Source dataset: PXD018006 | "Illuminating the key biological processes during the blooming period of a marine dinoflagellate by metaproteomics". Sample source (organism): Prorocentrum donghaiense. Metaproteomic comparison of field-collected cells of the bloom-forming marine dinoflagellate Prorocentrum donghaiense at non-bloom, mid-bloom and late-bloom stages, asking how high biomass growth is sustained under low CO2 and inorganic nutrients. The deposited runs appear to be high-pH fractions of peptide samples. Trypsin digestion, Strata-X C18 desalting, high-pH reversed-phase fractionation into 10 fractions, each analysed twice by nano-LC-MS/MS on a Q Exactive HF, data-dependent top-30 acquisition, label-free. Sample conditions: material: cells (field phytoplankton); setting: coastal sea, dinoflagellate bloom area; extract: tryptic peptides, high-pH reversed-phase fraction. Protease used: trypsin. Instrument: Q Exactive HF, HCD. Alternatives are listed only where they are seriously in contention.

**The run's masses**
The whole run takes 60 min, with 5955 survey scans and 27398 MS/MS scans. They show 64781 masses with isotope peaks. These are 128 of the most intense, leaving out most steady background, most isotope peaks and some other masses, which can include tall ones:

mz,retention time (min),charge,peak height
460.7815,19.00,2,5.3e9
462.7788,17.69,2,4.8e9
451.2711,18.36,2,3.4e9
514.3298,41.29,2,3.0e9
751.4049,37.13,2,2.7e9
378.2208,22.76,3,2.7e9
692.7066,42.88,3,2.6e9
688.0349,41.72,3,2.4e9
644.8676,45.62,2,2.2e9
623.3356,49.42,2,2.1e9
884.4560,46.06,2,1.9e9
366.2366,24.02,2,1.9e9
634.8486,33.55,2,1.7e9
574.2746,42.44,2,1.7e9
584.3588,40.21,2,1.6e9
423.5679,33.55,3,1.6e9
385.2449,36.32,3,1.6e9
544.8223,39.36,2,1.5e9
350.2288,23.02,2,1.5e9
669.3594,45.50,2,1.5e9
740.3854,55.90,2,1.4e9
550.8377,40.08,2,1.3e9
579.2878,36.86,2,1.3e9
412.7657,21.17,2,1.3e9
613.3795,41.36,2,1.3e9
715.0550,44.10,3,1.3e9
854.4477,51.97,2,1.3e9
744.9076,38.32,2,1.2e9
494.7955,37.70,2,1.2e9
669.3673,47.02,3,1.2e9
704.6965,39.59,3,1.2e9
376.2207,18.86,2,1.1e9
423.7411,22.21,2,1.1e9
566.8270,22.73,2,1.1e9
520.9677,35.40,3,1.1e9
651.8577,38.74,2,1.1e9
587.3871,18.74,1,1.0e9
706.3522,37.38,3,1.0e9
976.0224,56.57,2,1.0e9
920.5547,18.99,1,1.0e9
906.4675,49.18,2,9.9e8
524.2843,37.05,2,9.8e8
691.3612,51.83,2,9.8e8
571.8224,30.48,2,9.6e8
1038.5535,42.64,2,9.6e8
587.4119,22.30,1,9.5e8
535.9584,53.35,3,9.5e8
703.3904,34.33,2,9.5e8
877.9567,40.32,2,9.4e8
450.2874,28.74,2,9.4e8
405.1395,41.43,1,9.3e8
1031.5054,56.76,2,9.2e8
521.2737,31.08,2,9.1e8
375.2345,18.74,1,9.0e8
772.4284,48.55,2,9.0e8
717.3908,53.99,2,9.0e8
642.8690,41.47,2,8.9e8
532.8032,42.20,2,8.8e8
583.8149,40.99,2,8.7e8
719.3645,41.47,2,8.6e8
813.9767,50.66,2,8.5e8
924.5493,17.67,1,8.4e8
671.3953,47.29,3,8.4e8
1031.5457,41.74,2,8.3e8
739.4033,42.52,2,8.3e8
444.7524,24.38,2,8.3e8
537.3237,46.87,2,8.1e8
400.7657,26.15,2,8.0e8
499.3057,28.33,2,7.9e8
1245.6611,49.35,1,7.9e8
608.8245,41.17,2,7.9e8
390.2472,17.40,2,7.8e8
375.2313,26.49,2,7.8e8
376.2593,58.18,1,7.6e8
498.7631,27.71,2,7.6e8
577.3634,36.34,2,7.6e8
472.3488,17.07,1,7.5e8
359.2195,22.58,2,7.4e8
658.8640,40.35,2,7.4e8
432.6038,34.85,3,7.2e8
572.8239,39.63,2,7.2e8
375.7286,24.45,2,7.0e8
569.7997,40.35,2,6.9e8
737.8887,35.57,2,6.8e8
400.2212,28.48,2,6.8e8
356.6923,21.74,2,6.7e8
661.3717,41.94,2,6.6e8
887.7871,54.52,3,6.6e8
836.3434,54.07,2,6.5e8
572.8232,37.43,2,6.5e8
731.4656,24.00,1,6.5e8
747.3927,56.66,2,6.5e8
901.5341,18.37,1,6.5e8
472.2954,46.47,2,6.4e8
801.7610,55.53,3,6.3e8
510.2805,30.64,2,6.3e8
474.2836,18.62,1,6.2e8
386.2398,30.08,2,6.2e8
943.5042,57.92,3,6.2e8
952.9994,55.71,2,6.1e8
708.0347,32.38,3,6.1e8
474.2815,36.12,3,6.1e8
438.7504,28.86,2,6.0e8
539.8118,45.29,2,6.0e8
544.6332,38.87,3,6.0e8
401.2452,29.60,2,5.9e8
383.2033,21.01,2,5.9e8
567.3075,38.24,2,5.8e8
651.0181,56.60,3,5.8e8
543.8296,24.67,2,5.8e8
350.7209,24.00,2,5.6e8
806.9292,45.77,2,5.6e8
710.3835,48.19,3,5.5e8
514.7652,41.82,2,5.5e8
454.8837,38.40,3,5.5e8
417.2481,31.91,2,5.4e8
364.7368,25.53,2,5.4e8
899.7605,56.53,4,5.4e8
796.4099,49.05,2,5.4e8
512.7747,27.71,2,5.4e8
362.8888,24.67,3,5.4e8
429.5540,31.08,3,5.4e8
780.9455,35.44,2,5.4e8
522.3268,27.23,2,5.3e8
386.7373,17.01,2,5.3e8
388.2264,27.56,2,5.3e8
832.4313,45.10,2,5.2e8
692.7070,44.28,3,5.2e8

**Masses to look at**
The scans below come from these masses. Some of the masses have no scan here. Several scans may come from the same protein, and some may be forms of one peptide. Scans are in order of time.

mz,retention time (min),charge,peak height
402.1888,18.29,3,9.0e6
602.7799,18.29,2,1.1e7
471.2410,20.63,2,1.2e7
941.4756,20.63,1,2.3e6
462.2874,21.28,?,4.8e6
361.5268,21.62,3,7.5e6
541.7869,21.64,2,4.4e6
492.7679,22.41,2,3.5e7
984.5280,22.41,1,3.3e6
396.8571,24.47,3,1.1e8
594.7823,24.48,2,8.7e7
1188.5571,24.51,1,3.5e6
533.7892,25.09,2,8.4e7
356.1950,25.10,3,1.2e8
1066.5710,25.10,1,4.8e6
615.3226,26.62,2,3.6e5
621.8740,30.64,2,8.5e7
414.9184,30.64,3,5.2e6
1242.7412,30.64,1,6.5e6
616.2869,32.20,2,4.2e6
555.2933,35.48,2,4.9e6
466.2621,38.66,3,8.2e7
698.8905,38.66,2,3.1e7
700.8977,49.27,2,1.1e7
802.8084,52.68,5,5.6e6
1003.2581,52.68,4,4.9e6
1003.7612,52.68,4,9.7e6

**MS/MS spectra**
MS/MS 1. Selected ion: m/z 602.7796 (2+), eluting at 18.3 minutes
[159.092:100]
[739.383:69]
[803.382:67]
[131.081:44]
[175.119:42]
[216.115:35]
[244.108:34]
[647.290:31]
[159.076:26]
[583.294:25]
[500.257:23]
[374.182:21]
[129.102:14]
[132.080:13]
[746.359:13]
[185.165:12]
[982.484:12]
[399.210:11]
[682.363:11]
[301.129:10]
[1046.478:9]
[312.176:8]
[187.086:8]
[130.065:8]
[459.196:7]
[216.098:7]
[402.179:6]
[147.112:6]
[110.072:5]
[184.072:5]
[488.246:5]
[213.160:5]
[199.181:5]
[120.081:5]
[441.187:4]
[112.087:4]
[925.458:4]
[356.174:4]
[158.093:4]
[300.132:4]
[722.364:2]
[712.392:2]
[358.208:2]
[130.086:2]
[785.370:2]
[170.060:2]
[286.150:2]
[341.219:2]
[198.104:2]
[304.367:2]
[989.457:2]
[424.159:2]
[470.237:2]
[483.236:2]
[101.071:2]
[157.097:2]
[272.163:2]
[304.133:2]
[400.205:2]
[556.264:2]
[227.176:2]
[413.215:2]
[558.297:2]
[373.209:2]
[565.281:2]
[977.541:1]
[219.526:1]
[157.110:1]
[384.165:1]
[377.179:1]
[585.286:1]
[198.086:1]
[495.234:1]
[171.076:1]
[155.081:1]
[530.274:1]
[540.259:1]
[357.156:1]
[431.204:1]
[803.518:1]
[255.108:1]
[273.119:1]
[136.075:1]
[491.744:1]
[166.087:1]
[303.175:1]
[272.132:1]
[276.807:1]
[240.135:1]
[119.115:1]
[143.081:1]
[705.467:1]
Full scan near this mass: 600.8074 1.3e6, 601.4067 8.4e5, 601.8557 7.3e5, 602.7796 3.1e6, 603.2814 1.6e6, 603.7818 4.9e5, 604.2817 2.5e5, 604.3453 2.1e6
Best match: SAGWGVM(ox)TSHR [99%]
Annotated peaks: imm. H = 110.072; imm. R-NH3 = 112.087; int(GV-CO) = 129.102; a2 = 131.081; int(GV) = 157.097; y1-H2O = 157.110; y1-NH3 = 158.093; b2 = 159.076; imm. W = 159.092; y1 = 175.119; b3-H2O = 198.086; b3 = 216.098; int(GW) = 244.108; int(GWG) = 301.129; int(GVM(ox)) = 304.133; y2 = 312.176; a4 = 374.182; b4-H2O = 384.165; y3 = 399.210; b4 = 402.179; a5 = 431.204; b5-H2O = 441.187; b5 = 459.196; y4-NH3 = 483.236; y8++ = 495.234; y4 = 500.257; b6-H2O = 540.259; y5-CH4SO = 583.294; y5 = 647.290; y6-CH4SO = 682.363; y7-CH4SO = 739.383; y6 = 746.359; y7-H2O = 785.370; y7 = 803.382; y8-CH4SO = 925.458; y9-CH4SO = 982.484; y8 = 989.457; y9 = 1046.478

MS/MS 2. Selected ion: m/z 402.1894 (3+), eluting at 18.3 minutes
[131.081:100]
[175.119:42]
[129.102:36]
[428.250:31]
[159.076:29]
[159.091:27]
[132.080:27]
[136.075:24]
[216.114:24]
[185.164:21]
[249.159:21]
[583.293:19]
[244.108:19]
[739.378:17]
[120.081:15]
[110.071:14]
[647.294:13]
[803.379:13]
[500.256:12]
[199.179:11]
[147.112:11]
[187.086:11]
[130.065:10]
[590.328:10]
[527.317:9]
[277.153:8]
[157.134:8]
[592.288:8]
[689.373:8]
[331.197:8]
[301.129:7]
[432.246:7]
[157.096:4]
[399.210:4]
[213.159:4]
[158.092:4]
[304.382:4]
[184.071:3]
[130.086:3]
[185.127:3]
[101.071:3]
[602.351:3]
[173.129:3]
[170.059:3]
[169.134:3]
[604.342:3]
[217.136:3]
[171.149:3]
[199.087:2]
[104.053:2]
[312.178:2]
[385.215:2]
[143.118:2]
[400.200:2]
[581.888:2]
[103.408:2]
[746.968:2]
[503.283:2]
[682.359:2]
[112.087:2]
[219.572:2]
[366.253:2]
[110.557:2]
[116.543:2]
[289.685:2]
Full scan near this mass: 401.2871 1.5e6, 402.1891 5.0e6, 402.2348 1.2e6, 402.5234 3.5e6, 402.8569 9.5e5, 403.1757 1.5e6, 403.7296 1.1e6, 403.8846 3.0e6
Same neutral mass as scan 1, at another charge and at about the same time. Shared peaks include scan 1's b2, y1, y2, y3, y4, y5 and y7.
Best match: SAGWGVM(ox)TSHR [99%]
Annotated peaks: imm. M = 104.053; imm. H = 110.071; imm. R-NH3 = 112.087; a2 = 131.081; y1-NH3 = 158.092; b2 = 159.076; imm. W = 159.091; y1 = 175.119; int(GWG) = 301.129; y2 = 312.178; y3 = 399.210; int(GWGV) = 400.200; y4 = 500.256; y5-CH4SO = 583.293; y5 = 647.294; y6-CH4SO = 682.359; y7-CH4SO = 739.378; y7 = 803.379

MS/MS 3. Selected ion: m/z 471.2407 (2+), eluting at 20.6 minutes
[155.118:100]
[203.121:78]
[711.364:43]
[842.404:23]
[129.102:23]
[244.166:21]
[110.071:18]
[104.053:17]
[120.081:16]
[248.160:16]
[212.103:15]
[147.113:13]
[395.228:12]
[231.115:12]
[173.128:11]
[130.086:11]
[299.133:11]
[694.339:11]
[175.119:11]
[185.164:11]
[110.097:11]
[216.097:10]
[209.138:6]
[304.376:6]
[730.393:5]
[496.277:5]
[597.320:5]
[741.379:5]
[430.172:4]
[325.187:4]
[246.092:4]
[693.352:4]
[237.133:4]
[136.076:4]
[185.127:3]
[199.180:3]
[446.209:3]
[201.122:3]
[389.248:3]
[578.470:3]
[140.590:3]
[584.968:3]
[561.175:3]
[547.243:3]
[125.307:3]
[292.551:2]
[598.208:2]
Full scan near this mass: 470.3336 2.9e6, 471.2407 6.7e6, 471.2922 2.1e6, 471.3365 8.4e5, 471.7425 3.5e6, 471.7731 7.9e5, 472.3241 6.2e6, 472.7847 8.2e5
Best match: VMNTTFTK [99%]
Annotated peaks: imm. M = 104.053; imm. F = 120.081; y1-H2O = 129.102; y1-NH3 = 130.086; y1 = 147.113; a2 = 203.121; int(NT) = 216.097; b2 = 231.115; int(MN) = 246.092; y2 = 248.160; y3 = 395.228; b4 = 446.209; y4 = 496.277; y5 = 597.320; y6-H2O = 693.352; y6-NH3 = 694.339; y6 = 711.364; y7 = 842.404

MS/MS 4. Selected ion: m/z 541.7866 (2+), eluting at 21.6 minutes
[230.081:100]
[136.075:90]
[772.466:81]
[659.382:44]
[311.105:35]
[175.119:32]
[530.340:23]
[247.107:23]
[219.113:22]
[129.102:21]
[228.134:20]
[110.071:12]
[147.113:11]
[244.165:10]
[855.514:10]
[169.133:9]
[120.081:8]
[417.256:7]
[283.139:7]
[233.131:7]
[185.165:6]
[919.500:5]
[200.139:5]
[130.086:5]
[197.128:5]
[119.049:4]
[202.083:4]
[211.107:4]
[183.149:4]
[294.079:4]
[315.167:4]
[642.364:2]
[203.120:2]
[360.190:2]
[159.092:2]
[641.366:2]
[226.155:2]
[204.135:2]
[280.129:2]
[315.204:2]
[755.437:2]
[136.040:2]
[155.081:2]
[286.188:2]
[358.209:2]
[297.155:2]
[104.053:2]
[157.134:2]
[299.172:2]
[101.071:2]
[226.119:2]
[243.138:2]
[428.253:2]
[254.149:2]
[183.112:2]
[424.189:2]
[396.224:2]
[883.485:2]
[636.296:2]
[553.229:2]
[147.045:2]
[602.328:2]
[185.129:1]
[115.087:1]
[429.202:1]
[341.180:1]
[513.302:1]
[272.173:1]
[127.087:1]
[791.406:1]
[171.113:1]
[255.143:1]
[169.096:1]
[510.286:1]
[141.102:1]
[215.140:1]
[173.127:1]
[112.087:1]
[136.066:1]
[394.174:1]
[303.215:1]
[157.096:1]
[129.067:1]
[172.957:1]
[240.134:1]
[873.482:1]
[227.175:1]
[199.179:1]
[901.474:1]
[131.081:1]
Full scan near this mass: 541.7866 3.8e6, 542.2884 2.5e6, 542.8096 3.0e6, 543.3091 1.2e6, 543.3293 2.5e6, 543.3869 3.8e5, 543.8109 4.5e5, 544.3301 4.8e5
Best match: YM(ox)IELNKR [99%]
Annotated peaks: imm. M = 104.053; imm. R-NH3 = 112.087; imm. Y = 136.075; y1 = 175.119; int(LN-CO) = 200.139; int(LN) = 228.134; b2-CH4SO = 247.107; y2-NH3 = 286.188; y2 = 303.215; b2 = 311.105; b3-CH4SO = 360.190; y3 = 417.256; b3 = 424.189; y4 = 530.340; b4 = 553.229; y5-H2O = 641.366; y5 = 659.382; y6-NH3 = 755.437; y6 = 772.466; y7 = 919.500

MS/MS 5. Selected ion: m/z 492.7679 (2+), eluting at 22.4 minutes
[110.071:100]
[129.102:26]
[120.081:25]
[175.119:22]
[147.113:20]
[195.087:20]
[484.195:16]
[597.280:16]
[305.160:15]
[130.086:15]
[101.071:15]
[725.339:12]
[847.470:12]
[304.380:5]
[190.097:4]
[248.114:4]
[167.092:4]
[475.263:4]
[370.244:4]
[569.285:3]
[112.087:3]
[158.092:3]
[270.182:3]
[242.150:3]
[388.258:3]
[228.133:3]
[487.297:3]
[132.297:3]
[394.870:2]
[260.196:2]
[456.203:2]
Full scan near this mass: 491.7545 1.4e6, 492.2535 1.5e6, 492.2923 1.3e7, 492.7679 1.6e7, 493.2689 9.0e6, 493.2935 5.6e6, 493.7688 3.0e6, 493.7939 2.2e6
Best match: HGASMLQLK [90%]
Annotated peaks: imm. Q = 101.071; imm. H = 110.071; y1-H2O = 129.102; y1-NH3 = 130.086; y1 = 147.113; a2 = 167.092; b2 = 195.087; int(LQ) = 242.150; b3-H2O = 248.114; y2 = 260.196; y3-H2O = 370.244; y3 = 388.258; a5 = 456.203; b5 = 484.195; a6 = 569.285; b6 = 597.280; b7 = 725.339; y8 = 847.470

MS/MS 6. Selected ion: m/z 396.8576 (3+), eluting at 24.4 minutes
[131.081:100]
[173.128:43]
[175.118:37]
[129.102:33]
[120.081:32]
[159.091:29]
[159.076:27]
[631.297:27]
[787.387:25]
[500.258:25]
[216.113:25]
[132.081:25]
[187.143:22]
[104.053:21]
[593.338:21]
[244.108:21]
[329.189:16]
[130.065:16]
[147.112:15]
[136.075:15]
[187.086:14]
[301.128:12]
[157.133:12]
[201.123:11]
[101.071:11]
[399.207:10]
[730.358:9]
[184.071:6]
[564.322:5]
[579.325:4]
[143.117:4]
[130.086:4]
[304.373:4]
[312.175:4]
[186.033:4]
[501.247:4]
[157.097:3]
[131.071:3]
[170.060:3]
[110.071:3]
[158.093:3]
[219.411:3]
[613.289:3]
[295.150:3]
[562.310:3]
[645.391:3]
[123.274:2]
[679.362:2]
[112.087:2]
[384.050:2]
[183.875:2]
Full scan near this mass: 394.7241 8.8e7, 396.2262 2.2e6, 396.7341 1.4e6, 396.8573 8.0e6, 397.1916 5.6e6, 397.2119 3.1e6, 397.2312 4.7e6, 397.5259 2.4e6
Compared with scan 1, the neutral mass is about 15.99 Da lighter. Shared peaks include that scan's b2, y1, y2, y3 and y4. Shifted by that mass: scan 1's y5 to 631.297, y6 to 730.358, y7 to 787.387.
Best match: SAGWGVMTSHR [99%]
Annotated peaks: imm. M = 104.053; imm. H = 110.071; imm. R-NH3 = 112.087; int(GV-CO) = 129.102; a2 = 131.081; int(GV) = 157.097; y1-NH3 = 158.093; b2 = 159.076; imm. W = 159.091; y1 = 175.118; int(GW-CO) = 216.113; int(GW) = 244.108; y2-NH3 = 295.150; int(GWG) = 301.128; y2 = 312.175; y3 = 399.207; y4 = 500.258; y5-H2O = 613.289; y5 = 631.297; y6 = 730.358; y7 = 787.387

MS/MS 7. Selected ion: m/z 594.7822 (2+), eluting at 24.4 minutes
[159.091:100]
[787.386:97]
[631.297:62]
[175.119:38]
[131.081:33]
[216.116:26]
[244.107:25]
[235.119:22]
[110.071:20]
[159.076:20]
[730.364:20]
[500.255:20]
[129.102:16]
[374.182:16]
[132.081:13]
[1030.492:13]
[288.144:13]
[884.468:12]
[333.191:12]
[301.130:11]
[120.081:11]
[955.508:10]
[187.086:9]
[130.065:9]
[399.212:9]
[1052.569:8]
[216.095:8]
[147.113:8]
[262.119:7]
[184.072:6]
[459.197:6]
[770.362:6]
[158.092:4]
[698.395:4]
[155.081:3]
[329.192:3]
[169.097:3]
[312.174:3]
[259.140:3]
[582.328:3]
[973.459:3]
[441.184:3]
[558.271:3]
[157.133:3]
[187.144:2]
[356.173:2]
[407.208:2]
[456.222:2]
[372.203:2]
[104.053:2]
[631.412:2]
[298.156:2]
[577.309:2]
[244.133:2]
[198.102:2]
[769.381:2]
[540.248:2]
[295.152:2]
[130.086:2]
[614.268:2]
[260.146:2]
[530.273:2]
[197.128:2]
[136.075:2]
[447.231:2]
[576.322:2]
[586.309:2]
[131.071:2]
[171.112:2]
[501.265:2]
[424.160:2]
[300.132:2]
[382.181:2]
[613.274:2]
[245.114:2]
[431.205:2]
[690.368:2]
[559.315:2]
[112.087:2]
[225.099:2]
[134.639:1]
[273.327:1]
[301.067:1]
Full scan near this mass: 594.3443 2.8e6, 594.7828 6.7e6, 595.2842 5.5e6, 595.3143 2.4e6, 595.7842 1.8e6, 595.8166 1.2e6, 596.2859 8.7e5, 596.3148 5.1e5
Same neutral mass as scan 6, in a different charge state and at about the same time. Shared peaks include that scan's b2, y1, y2, y3, y4, y5, y6 and y7.
Best match: SAGWGVMTSHR [99%]
Annotated peaks: imm. M = 104.053; imm. H = 110.071; imm. R-NH3 = 112.087; a2 = 131.081; y1-NH3 = 158.092; b2 = 159.076; imm. W = 159.091; y1 = 175.119; b3 = 216.095; int(SH) = 225.099; int(GW) = 244.107; y2-NH3 = 295.152; int(GWG) = 301.130; y2 = 312.174; y3-NH3 = 382.181; y3 = 399.212; a5 = 431.205; b5-H2O = 441.184; b5 = 459.197; y4 = 500.255; a6 = 530.273; b6-H2O = 540.248; b6 = 558.271; y5-NH3 = 614.268; y5 = 631.297; y6 = 730.364; y7-H2O = 769.381; y7-NH3 = 770.362; y7 = 787.386; y8 = 973.459; y9 = 1030.492

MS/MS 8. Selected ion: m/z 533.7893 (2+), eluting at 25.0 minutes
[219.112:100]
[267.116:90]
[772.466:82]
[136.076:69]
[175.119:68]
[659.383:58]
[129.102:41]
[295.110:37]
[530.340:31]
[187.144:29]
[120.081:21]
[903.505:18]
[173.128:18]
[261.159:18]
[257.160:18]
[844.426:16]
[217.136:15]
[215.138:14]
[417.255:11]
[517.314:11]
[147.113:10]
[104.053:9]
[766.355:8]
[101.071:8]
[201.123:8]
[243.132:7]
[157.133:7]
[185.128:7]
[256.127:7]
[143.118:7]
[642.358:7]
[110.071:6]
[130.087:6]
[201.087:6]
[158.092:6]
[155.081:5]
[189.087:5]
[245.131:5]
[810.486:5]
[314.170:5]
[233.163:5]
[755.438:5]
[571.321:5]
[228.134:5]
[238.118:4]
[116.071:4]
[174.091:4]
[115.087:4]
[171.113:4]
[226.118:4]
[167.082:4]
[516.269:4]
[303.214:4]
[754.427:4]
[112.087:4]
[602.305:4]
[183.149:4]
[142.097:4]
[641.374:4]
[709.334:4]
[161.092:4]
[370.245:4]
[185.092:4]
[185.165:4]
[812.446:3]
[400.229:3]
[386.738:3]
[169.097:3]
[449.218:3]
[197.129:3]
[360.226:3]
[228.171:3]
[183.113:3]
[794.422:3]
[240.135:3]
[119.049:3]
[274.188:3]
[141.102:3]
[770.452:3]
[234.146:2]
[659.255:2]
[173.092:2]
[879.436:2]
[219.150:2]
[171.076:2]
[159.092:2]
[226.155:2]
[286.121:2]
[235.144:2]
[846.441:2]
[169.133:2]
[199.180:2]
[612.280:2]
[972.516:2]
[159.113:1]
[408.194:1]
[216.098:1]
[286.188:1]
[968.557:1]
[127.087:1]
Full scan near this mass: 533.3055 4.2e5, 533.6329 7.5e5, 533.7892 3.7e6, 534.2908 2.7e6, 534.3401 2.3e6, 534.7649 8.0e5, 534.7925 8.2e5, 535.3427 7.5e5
Against scan 4, the neutral mass is about 15.99 Da lighter. Recurring here: scan 4's y1, y2, y3, y4, y5 and y6. Shifted by that mass: that scan's b2 to 295.110, b3 to 408.194, y7 to 903.505.
Best match: YMIELNKR [99%]
Annotated peaks: imm. M = 104.053; imm. R-NH3 = 112.087; imm. Y = 136.076; y1-NH3 = 158.092; y1 = 175.119; int(IE-CO) = 215.138; int(MI-CO) = 217.136; int(LN) = 228.134; int(IE) = 243.132; int(MI) = 245.131; y4-NH3++ = 257.160; a2 = 267.116; y2-NH3 = 286.188; b2 = 295.110; y2 = 303.214; y6++ = 386.738; y3-NH3 = 400.229; b3 = 408.194; y3 = 417.255; y4 = 530.340; y5-H2O = 641.374; y5-NH3 = 642.358; y5 = 659.383; y6-NH3 = 755.438; y6 = 772.466; y7 = 903.505

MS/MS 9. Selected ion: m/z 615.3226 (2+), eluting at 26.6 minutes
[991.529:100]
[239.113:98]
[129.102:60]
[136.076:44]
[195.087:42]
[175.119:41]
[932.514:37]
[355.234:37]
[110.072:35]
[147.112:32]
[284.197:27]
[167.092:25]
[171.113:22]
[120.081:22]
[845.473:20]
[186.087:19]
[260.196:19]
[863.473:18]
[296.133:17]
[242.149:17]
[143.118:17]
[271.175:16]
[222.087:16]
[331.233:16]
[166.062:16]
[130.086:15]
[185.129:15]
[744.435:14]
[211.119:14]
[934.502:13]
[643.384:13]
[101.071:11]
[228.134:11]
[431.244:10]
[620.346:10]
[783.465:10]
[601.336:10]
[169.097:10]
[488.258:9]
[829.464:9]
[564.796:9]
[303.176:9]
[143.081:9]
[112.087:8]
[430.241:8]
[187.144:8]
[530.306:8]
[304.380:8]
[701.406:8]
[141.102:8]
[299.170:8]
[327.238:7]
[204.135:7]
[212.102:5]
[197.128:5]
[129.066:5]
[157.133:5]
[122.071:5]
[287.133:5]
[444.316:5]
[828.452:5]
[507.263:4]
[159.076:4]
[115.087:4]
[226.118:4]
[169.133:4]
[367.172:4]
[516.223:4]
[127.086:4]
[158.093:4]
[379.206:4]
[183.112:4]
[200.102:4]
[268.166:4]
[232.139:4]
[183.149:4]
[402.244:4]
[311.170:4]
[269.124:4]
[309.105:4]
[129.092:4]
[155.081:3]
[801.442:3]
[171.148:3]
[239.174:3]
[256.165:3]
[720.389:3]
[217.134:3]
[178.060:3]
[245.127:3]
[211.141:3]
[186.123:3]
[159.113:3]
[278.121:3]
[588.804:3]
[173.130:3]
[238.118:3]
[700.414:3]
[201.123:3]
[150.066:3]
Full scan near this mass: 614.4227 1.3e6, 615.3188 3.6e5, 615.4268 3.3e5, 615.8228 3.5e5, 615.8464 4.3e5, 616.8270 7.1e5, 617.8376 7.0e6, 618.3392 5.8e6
Best match: THGAGSVLQFGR [99%]
Annotated peaks: imm. Q = 101.071; imm. H = 110.072; imm. R-NH3 = 112.087; imm. F = 120.081; y1-NH3 = 158.093; y1 = 175.119; int(GAG) = 186.087; a2 = 211.119; y2 = 232.139; b2 = 239.113; b3-H2O = 278.121; b3 = 296.133; b4 = 367.172; y3 = 379.206; y4 = 507.263; y11++ = 564.796; y5 = 620.346; y8 = 863.473; y9 = 934.502; y10 = 991.529

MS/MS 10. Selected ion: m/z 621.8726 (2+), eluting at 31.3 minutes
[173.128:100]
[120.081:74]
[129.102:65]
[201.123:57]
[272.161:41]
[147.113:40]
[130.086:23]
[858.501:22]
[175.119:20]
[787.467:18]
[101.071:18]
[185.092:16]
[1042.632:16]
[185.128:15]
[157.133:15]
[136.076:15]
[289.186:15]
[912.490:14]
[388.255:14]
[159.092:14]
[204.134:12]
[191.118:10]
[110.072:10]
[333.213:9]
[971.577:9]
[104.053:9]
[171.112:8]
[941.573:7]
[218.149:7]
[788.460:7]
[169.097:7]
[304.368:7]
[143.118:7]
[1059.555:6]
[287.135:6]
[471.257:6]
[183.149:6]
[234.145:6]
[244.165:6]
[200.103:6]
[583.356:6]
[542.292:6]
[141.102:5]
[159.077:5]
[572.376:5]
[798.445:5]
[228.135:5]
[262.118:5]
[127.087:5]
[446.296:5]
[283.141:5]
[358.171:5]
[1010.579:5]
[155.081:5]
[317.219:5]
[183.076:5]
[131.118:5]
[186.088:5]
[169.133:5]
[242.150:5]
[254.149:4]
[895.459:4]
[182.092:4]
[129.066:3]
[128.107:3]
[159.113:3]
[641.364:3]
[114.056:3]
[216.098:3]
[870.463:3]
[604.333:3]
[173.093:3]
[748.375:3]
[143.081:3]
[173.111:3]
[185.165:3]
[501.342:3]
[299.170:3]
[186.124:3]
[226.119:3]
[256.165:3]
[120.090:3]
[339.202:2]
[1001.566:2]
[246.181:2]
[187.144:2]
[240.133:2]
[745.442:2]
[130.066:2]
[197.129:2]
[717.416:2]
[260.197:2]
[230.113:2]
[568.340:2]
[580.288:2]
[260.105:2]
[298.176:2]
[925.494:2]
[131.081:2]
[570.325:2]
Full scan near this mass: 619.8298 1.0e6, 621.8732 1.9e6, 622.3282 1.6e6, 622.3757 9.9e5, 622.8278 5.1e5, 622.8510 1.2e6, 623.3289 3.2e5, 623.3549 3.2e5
Best match: TVALASQAIVAAK [99%]
Annotated peaks: imm. Q = 101.071; y1-H2O = 129.102; y1-NH3 = 130.086; y1 = 147.113; a2 = 173.128; b2 = 201.123; y2 = 218.149; int(VAA) = 242.150; a3 = 244.165; b3-H2O = 254.149; int(ALA) = 256.165; b3 = 272.161; int(ASQ) = 287.135; y3 = 289.186; int(ASQA) = 358.171; y4 = 388.255; y5 = 501.342; y6 = 572.376; y8 = 787.467; y9 = 858.501; y11 = 1042.632

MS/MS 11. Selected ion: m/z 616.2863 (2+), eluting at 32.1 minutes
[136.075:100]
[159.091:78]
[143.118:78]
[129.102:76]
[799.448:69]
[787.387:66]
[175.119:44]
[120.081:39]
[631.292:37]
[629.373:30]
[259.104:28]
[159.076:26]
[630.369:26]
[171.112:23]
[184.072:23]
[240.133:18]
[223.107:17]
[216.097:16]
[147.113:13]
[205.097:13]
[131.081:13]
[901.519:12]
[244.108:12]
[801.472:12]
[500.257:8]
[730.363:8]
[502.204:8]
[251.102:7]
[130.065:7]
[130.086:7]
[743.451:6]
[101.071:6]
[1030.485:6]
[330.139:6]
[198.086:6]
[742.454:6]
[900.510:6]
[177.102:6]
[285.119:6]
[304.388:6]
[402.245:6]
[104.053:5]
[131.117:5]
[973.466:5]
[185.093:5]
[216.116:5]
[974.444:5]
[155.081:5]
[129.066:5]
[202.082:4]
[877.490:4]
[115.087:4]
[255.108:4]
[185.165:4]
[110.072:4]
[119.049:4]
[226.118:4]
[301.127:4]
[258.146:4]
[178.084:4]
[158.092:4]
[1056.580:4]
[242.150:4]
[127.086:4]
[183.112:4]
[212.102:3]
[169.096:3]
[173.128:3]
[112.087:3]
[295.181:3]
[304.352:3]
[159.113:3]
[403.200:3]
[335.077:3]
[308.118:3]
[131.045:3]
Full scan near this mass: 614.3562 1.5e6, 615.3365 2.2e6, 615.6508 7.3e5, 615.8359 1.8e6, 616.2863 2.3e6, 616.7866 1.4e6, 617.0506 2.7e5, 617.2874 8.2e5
Relative to scan 6, this peptide measures about 43.01 Da heavier. Recurring here: scan 6's y1, y4, y5, y6 and y7. Shifted by that mass: that scan's b2 to 202.082.
Best match: (carb)-SAGWGVMTSHR [85%]; alternatively other [15%]
Annotated peaks: imm. M = 104.053; imm. H = 110.072; imm. R-NH3 = 112.087; b1 = 131.045; y1-NH3 = 158.092; imm. W = 159.091; y1 = 175.119; b2-H2O = 184.072; b2 = 202.082; b3 = 259.104; int(GWG) = 301.127; y4 = 500.257; b5 = 502.204; y5 = 631.292; y6 = 730.363; y7 = 787.387; y8 = 973.466; y9 = 1030.485

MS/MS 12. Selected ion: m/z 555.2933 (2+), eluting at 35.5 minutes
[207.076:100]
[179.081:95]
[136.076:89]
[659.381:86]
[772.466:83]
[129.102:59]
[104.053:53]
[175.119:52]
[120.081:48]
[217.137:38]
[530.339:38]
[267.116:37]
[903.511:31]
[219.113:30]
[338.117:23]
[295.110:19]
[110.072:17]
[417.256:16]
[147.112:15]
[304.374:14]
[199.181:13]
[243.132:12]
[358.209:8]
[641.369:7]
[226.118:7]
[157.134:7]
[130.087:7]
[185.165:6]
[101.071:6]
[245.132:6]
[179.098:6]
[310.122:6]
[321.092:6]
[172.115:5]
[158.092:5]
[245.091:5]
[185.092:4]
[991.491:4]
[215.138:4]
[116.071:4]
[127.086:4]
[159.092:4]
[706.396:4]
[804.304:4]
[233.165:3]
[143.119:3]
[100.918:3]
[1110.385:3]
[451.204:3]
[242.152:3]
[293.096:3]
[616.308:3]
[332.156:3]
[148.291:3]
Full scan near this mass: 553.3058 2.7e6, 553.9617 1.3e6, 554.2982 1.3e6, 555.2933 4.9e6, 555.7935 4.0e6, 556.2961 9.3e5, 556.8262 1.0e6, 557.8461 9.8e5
Relative to scan 8, this peptide measures about 43.01 Da heavier. Recurring here: scan 8's y1, y3, y4, y5, y6 and y7. Shifted by that mass: that scan's b2 to 338.117, b3 to 451.204.
Best match: (carb)-YMIELNKR [85%]; alternatively other [15%]
Annotated peaks: imm. M = 104.053; imm. Y = 136.076; y1-NH3 = 158.092; y1 = 175.119; a1 = 179.081; b1 = 207.076; int(IE-CO) = 215.138; int(MI-CO) = 217.137; int(IE) = 243.132; int(MI) = 245.132; a2 = 310.122; b2 = 338.117; y3 = 417.256; b3 = 451.204; y4 = 530.339; y5-H2O = 641.369; y5 = 659.381; y6 = 772.466; y7 = 903.511

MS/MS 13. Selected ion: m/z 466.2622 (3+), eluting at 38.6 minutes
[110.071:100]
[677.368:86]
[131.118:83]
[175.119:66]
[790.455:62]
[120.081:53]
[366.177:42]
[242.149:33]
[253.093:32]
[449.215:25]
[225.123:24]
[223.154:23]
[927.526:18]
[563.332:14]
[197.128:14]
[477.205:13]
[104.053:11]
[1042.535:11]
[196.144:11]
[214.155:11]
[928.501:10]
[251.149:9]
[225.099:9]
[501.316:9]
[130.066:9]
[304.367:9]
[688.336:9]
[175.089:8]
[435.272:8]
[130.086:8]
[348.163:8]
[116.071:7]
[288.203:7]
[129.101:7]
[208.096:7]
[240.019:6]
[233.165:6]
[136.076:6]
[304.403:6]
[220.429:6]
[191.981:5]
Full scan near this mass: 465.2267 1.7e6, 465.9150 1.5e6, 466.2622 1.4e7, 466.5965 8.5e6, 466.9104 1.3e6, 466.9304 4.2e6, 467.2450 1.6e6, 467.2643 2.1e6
Best match: LQIDHINQFLR [99%]
Annotated peaks: imm. H = 110.071; imm. F = 120.081; y1 = 175.119; a2 = 214.155; int(HI-CO) = 223.154; int(DH-CO) = 225.099; b2-NH3 = 225.123; b2 = 242.149; int(HI) = 251.149; int(DH) = 253.093; y2 = 288.203; int(IDH) = 366.177; y3 = 435.272; y4 = 563.332; y5 = 677.368; y6 = 790.455; y7 = 927.526; y8 = 1042.535

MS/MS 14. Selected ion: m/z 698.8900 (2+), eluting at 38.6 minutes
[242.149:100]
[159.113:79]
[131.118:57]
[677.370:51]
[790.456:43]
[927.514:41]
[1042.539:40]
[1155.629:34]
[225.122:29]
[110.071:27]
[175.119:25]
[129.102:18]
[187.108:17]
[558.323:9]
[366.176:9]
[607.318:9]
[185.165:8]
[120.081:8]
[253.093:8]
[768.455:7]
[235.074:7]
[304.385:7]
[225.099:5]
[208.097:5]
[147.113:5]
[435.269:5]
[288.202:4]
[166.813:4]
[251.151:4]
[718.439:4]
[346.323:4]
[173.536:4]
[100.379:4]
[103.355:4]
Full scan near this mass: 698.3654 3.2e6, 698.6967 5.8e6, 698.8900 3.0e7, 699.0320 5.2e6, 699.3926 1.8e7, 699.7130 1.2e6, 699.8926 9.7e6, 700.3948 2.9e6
The same neutral mass as scan 13, at another charge and at about the same time. Shared peaks include that scan's b2, y1, y2, y3, y5, y6, y7 and y8.
Best match: LQIDHINQFLR [99%]
Annotated peaks: imm. H = 110.071; imm. F = 120.081; y1 = 175.119; int(DH-CO) = 225.099; b2-NH3 = 225.122; b2 = 242.149; int(HI) = 251.151; int(DH) = 253.093; y2 = 288.202; int(IDH) = 366.176; y3 = 435.269; b5 = 607.318; y5 = 677.370; y6 = 790.456; y7 = 927.514; y8 = 1042.539; y9 = 1155.629

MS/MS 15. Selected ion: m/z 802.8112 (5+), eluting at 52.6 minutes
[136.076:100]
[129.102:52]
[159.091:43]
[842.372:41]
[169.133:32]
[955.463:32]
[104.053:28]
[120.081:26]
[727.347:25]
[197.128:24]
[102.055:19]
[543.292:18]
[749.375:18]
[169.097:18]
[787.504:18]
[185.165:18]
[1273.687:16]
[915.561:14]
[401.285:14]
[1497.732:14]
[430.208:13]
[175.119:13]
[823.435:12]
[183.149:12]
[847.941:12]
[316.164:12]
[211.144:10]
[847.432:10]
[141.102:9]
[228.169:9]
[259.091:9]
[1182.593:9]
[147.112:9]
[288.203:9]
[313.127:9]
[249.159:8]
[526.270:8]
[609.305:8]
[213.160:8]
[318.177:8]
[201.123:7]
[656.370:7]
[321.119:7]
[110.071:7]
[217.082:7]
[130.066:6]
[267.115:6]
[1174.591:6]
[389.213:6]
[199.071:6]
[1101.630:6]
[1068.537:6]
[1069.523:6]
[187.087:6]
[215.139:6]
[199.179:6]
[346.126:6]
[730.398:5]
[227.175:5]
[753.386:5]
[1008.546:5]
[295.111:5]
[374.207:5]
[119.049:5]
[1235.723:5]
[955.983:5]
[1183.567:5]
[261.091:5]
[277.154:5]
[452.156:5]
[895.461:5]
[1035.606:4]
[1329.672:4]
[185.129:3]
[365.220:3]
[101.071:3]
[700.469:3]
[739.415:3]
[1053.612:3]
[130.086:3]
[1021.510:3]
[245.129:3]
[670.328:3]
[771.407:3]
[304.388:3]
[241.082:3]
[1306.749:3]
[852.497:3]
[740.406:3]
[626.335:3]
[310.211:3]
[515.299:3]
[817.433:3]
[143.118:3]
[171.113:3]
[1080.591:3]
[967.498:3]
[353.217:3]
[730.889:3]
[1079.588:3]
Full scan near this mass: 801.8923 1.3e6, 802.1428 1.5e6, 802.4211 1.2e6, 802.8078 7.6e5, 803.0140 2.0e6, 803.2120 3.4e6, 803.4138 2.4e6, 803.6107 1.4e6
Best match: KVPLYEHIAALAGNSSEEMYLPVPAFNIIN(deam)GGSHAGNK [90%]
Annotated peaks: imm. E = 102.055; imm. M = 104.053; imm. H = 110.071; imm. F = 120.081; y1-H2O = 129.102; y1-NH3 = 130.086; imm. Y = 136.076; y1 = 147.112; b2-NH3 = 211.144; b2 = 228.169; int(VPL) = 310.211; int(PAF) = 316.164; y3 = 318.177; int(SEE) = 346.126; int(PVPA) = 365.220; int(PLY) = 374.207; y4 = 389.213; int(PAFN) = 430.208; y5 = 526.270; int(PAFNI) = 543.292; y7 = 670.328; y8 = 727.347; b14-H2O++ = 730.398; b14-NH3++ = 730.889; b14++ = 739.415; y15++ = 749.375; int(PLYEHI) = 753.386; b16-H2O++ = 817.433; y9 = 842.372; y17++ = 847.432; y17++ 13C = 847.941; y18-NH3++ = 895.461; y10 = 955.463; y11 = 1068.537; y12 = 1182.593; b11 = 1235.723; b12 = 1306.749; y13 = 1329.672; y15 = 1497.732

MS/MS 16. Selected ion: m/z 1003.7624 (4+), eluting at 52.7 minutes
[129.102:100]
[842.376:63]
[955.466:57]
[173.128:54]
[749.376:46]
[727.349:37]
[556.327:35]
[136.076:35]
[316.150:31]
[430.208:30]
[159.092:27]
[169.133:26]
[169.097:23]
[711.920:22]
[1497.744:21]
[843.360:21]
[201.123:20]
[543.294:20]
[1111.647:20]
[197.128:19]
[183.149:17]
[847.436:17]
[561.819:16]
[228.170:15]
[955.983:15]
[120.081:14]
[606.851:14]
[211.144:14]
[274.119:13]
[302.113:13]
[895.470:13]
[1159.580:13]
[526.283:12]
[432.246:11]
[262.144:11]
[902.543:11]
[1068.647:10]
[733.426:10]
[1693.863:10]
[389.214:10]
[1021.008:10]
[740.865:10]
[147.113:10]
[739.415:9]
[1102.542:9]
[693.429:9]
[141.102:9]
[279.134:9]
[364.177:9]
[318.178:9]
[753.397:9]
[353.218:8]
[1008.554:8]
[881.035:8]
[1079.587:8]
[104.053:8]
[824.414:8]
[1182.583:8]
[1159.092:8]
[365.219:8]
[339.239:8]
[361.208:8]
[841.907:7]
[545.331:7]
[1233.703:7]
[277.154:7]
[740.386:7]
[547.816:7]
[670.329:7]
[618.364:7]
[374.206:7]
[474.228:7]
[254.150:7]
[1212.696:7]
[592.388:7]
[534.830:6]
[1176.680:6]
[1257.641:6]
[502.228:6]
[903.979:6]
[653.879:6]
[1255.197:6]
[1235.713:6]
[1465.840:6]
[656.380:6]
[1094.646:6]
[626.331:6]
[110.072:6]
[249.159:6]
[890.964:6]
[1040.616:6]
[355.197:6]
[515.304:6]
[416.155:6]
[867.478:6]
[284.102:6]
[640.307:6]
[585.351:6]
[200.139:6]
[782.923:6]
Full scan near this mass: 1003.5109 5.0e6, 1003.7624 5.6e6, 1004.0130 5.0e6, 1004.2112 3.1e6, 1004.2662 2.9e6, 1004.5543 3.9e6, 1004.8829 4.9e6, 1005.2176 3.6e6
Best match: KVPLYEHIAALAGNSSEEMYLPVPAFNIIN(deam)GGSHAGNK with an M+2 precursor [90%]
Annotated peaks: imm. M = 104.053; imm. H = 110.072; imm. F = 120.081; y1-H2O = 129.102; imm. Y = 136.076; y1 = 147.113; b2-NH3 = 211.144; b2 = 228.170; y3 = 318.178; y8++ = 364.177; int(PVPA) = 365.219; int(PLY) = 374.206; y4 = 389.214; int(PAFN) = 430.208; int(PAFNI) = 543.294; b10++ = 561.819; b11++ = 618.364; int(PVPAFN) = 626.331; int(PLYEH) = 640.307; b12++ = 653.879; int(PAFNII) = 656.380; y7 = 670.329; y8 = 727.349; b14++ = 739.415; y15-NH3++ = 740.865; y15++ = 749.376; int(PLYEHI) = 753.397; b15++ = 782.923; y9 = 842.376; y17++ = 847.436; b7 = 867.478; b17++ = 890.964; y18-NH3++ = 895.470; y18++ = 903.979; y10 = 955.466; b19++ = 1021.008; b20++ = 1102.542; b21++ = 1159.092; y12 = 1182.583; b11 = 1235.713; y15 = 1497.744; y17 = 1693.863

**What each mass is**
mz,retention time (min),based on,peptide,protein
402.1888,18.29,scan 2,SAGWGVM(ox)TSHR,phosphopyruvate hydratase (A0ABN9PW94)
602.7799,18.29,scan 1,SAGWGVM(ox)TSHR,phosphopyruvate hydratase (A0ABN9PW94)
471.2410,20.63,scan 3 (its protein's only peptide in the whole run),VMNTTFTK,B30.2/SPRY domain-containing protein (A0ABN9UT66) (rests on one peptide)
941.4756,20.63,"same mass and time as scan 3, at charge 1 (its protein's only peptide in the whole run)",VMNTTFTK,B30.2/SPRY domain-containing protein (A0ABN9UT66) (rests on one peptide)
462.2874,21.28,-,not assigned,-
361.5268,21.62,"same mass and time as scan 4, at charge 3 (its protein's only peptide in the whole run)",YM(ox)IELNKR,fructose-bisphosphatase (A0ABN9UGV3) (rests on one peptide)
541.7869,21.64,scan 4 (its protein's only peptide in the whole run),YM(ox)IELNKR,fructose-bisphosphatase (A0ABN9UGV3) (rests on one peptide)
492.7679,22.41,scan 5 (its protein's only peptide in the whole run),HGASMLQLK,Uncharacterized protein (A0ABN9T626) (rests on one peptide)
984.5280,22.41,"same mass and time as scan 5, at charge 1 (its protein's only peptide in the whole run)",HGASMLQLK,Uncharacterized protein (A0ABN9T626) (rests on one peptide)
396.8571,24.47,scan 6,SAGWGVMTSHR,phosphopyruvate hydratase (A0ABN9PW94)
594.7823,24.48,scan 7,SAGWGVMTSHR,phosphopyruvate hydratase (A0ABN9PW94)
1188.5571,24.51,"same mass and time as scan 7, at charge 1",SAGWGVMTSHR,phosphopyruvate hydratase (A0ABN9PW94)
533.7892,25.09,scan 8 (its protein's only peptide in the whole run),YMIELNKR,fructose-bisphosphatase (A0ABN9UGV3) (rests on one peptide)
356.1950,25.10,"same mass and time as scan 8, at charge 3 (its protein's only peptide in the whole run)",YMIELNKR,fructose-bisphosphatase (A0ABN9UGV3) (rests on one peptide)
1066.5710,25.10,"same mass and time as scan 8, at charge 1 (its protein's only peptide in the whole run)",YMIELNKR,fructose-bisphosphatase (A0ABN9UGV3) (rests on one peptide)
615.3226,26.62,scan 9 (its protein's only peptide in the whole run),THGAGSVLQFGR,COX assembly mitochondrial protein (A0ABN9XXD0) (rests on one peptide)
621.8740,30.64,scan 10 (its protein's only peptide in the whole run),TVALASQAIVAAK,Protein C10 (A0ABN9V1U3) (rests on one peptide)
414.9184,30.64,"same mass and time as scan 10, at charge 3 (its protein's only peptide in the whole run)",TVALASQAIVAAK,Protein C10 (A0ABN9V1U3) (rests on one peptide)
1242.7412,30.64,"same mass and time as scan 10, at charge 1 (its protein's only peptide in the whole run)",TVALASQAIVAAK,Protein C10 (A0ABN9V1U3) (rests on one peptide)
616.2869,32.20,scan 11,(carb)-SAGWGVMTSHR,phosphopyruvate hydratase (A0ABN9PW94)
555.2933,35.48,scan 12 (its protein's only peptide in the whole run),(carb)-YMIELNKR,fructose-bisphosphatase (A0ABN9UGV3) (rests on one peptide)
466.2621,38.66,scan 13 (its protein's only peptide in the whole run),LQIDHINQFLR,Calpain catalytic domain-containing protein (A0ABN9W7A1) (rests on one peptide)
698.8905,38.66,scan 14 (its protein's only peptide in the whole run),LQIDHINQFLR,Calpain catalytic domain-containing protein (A0ABN9W7A1) (rests on one peptide)
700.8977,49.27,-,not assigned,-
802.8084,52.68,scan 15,KVPLYEHIAALAGNSSEEMYLPVPAFNIIN(deam)GGSHAGNK,phosphopyruvate hydratase (A0ABN9PW94)
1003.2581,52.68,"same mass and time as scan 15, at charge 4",KVPLYEHIAALAGNSSEEMYLPVPAFNIIN(deam)GGSHAGNK,phosphopyruvate hydratase (A0ABN9PW94)
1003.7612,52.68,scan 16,KVPLYEHIAALAGNSSEEMYLPVPAFNIIN(deam)GGSHAGNK with an M+2 precursor,phosphopyruvate hydratase (A0ABN9PW94)

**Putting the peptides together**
- Scans 1, 2, 6, 7, 11, 15 and 16: 2 peptides of phosphopyruvate hydratase (PCOR1329_LOCUS6598, A0ABN9PW94, Prorocentrum cordatum). These scans cover residues 131-168 and 374-384 of its 449 residues.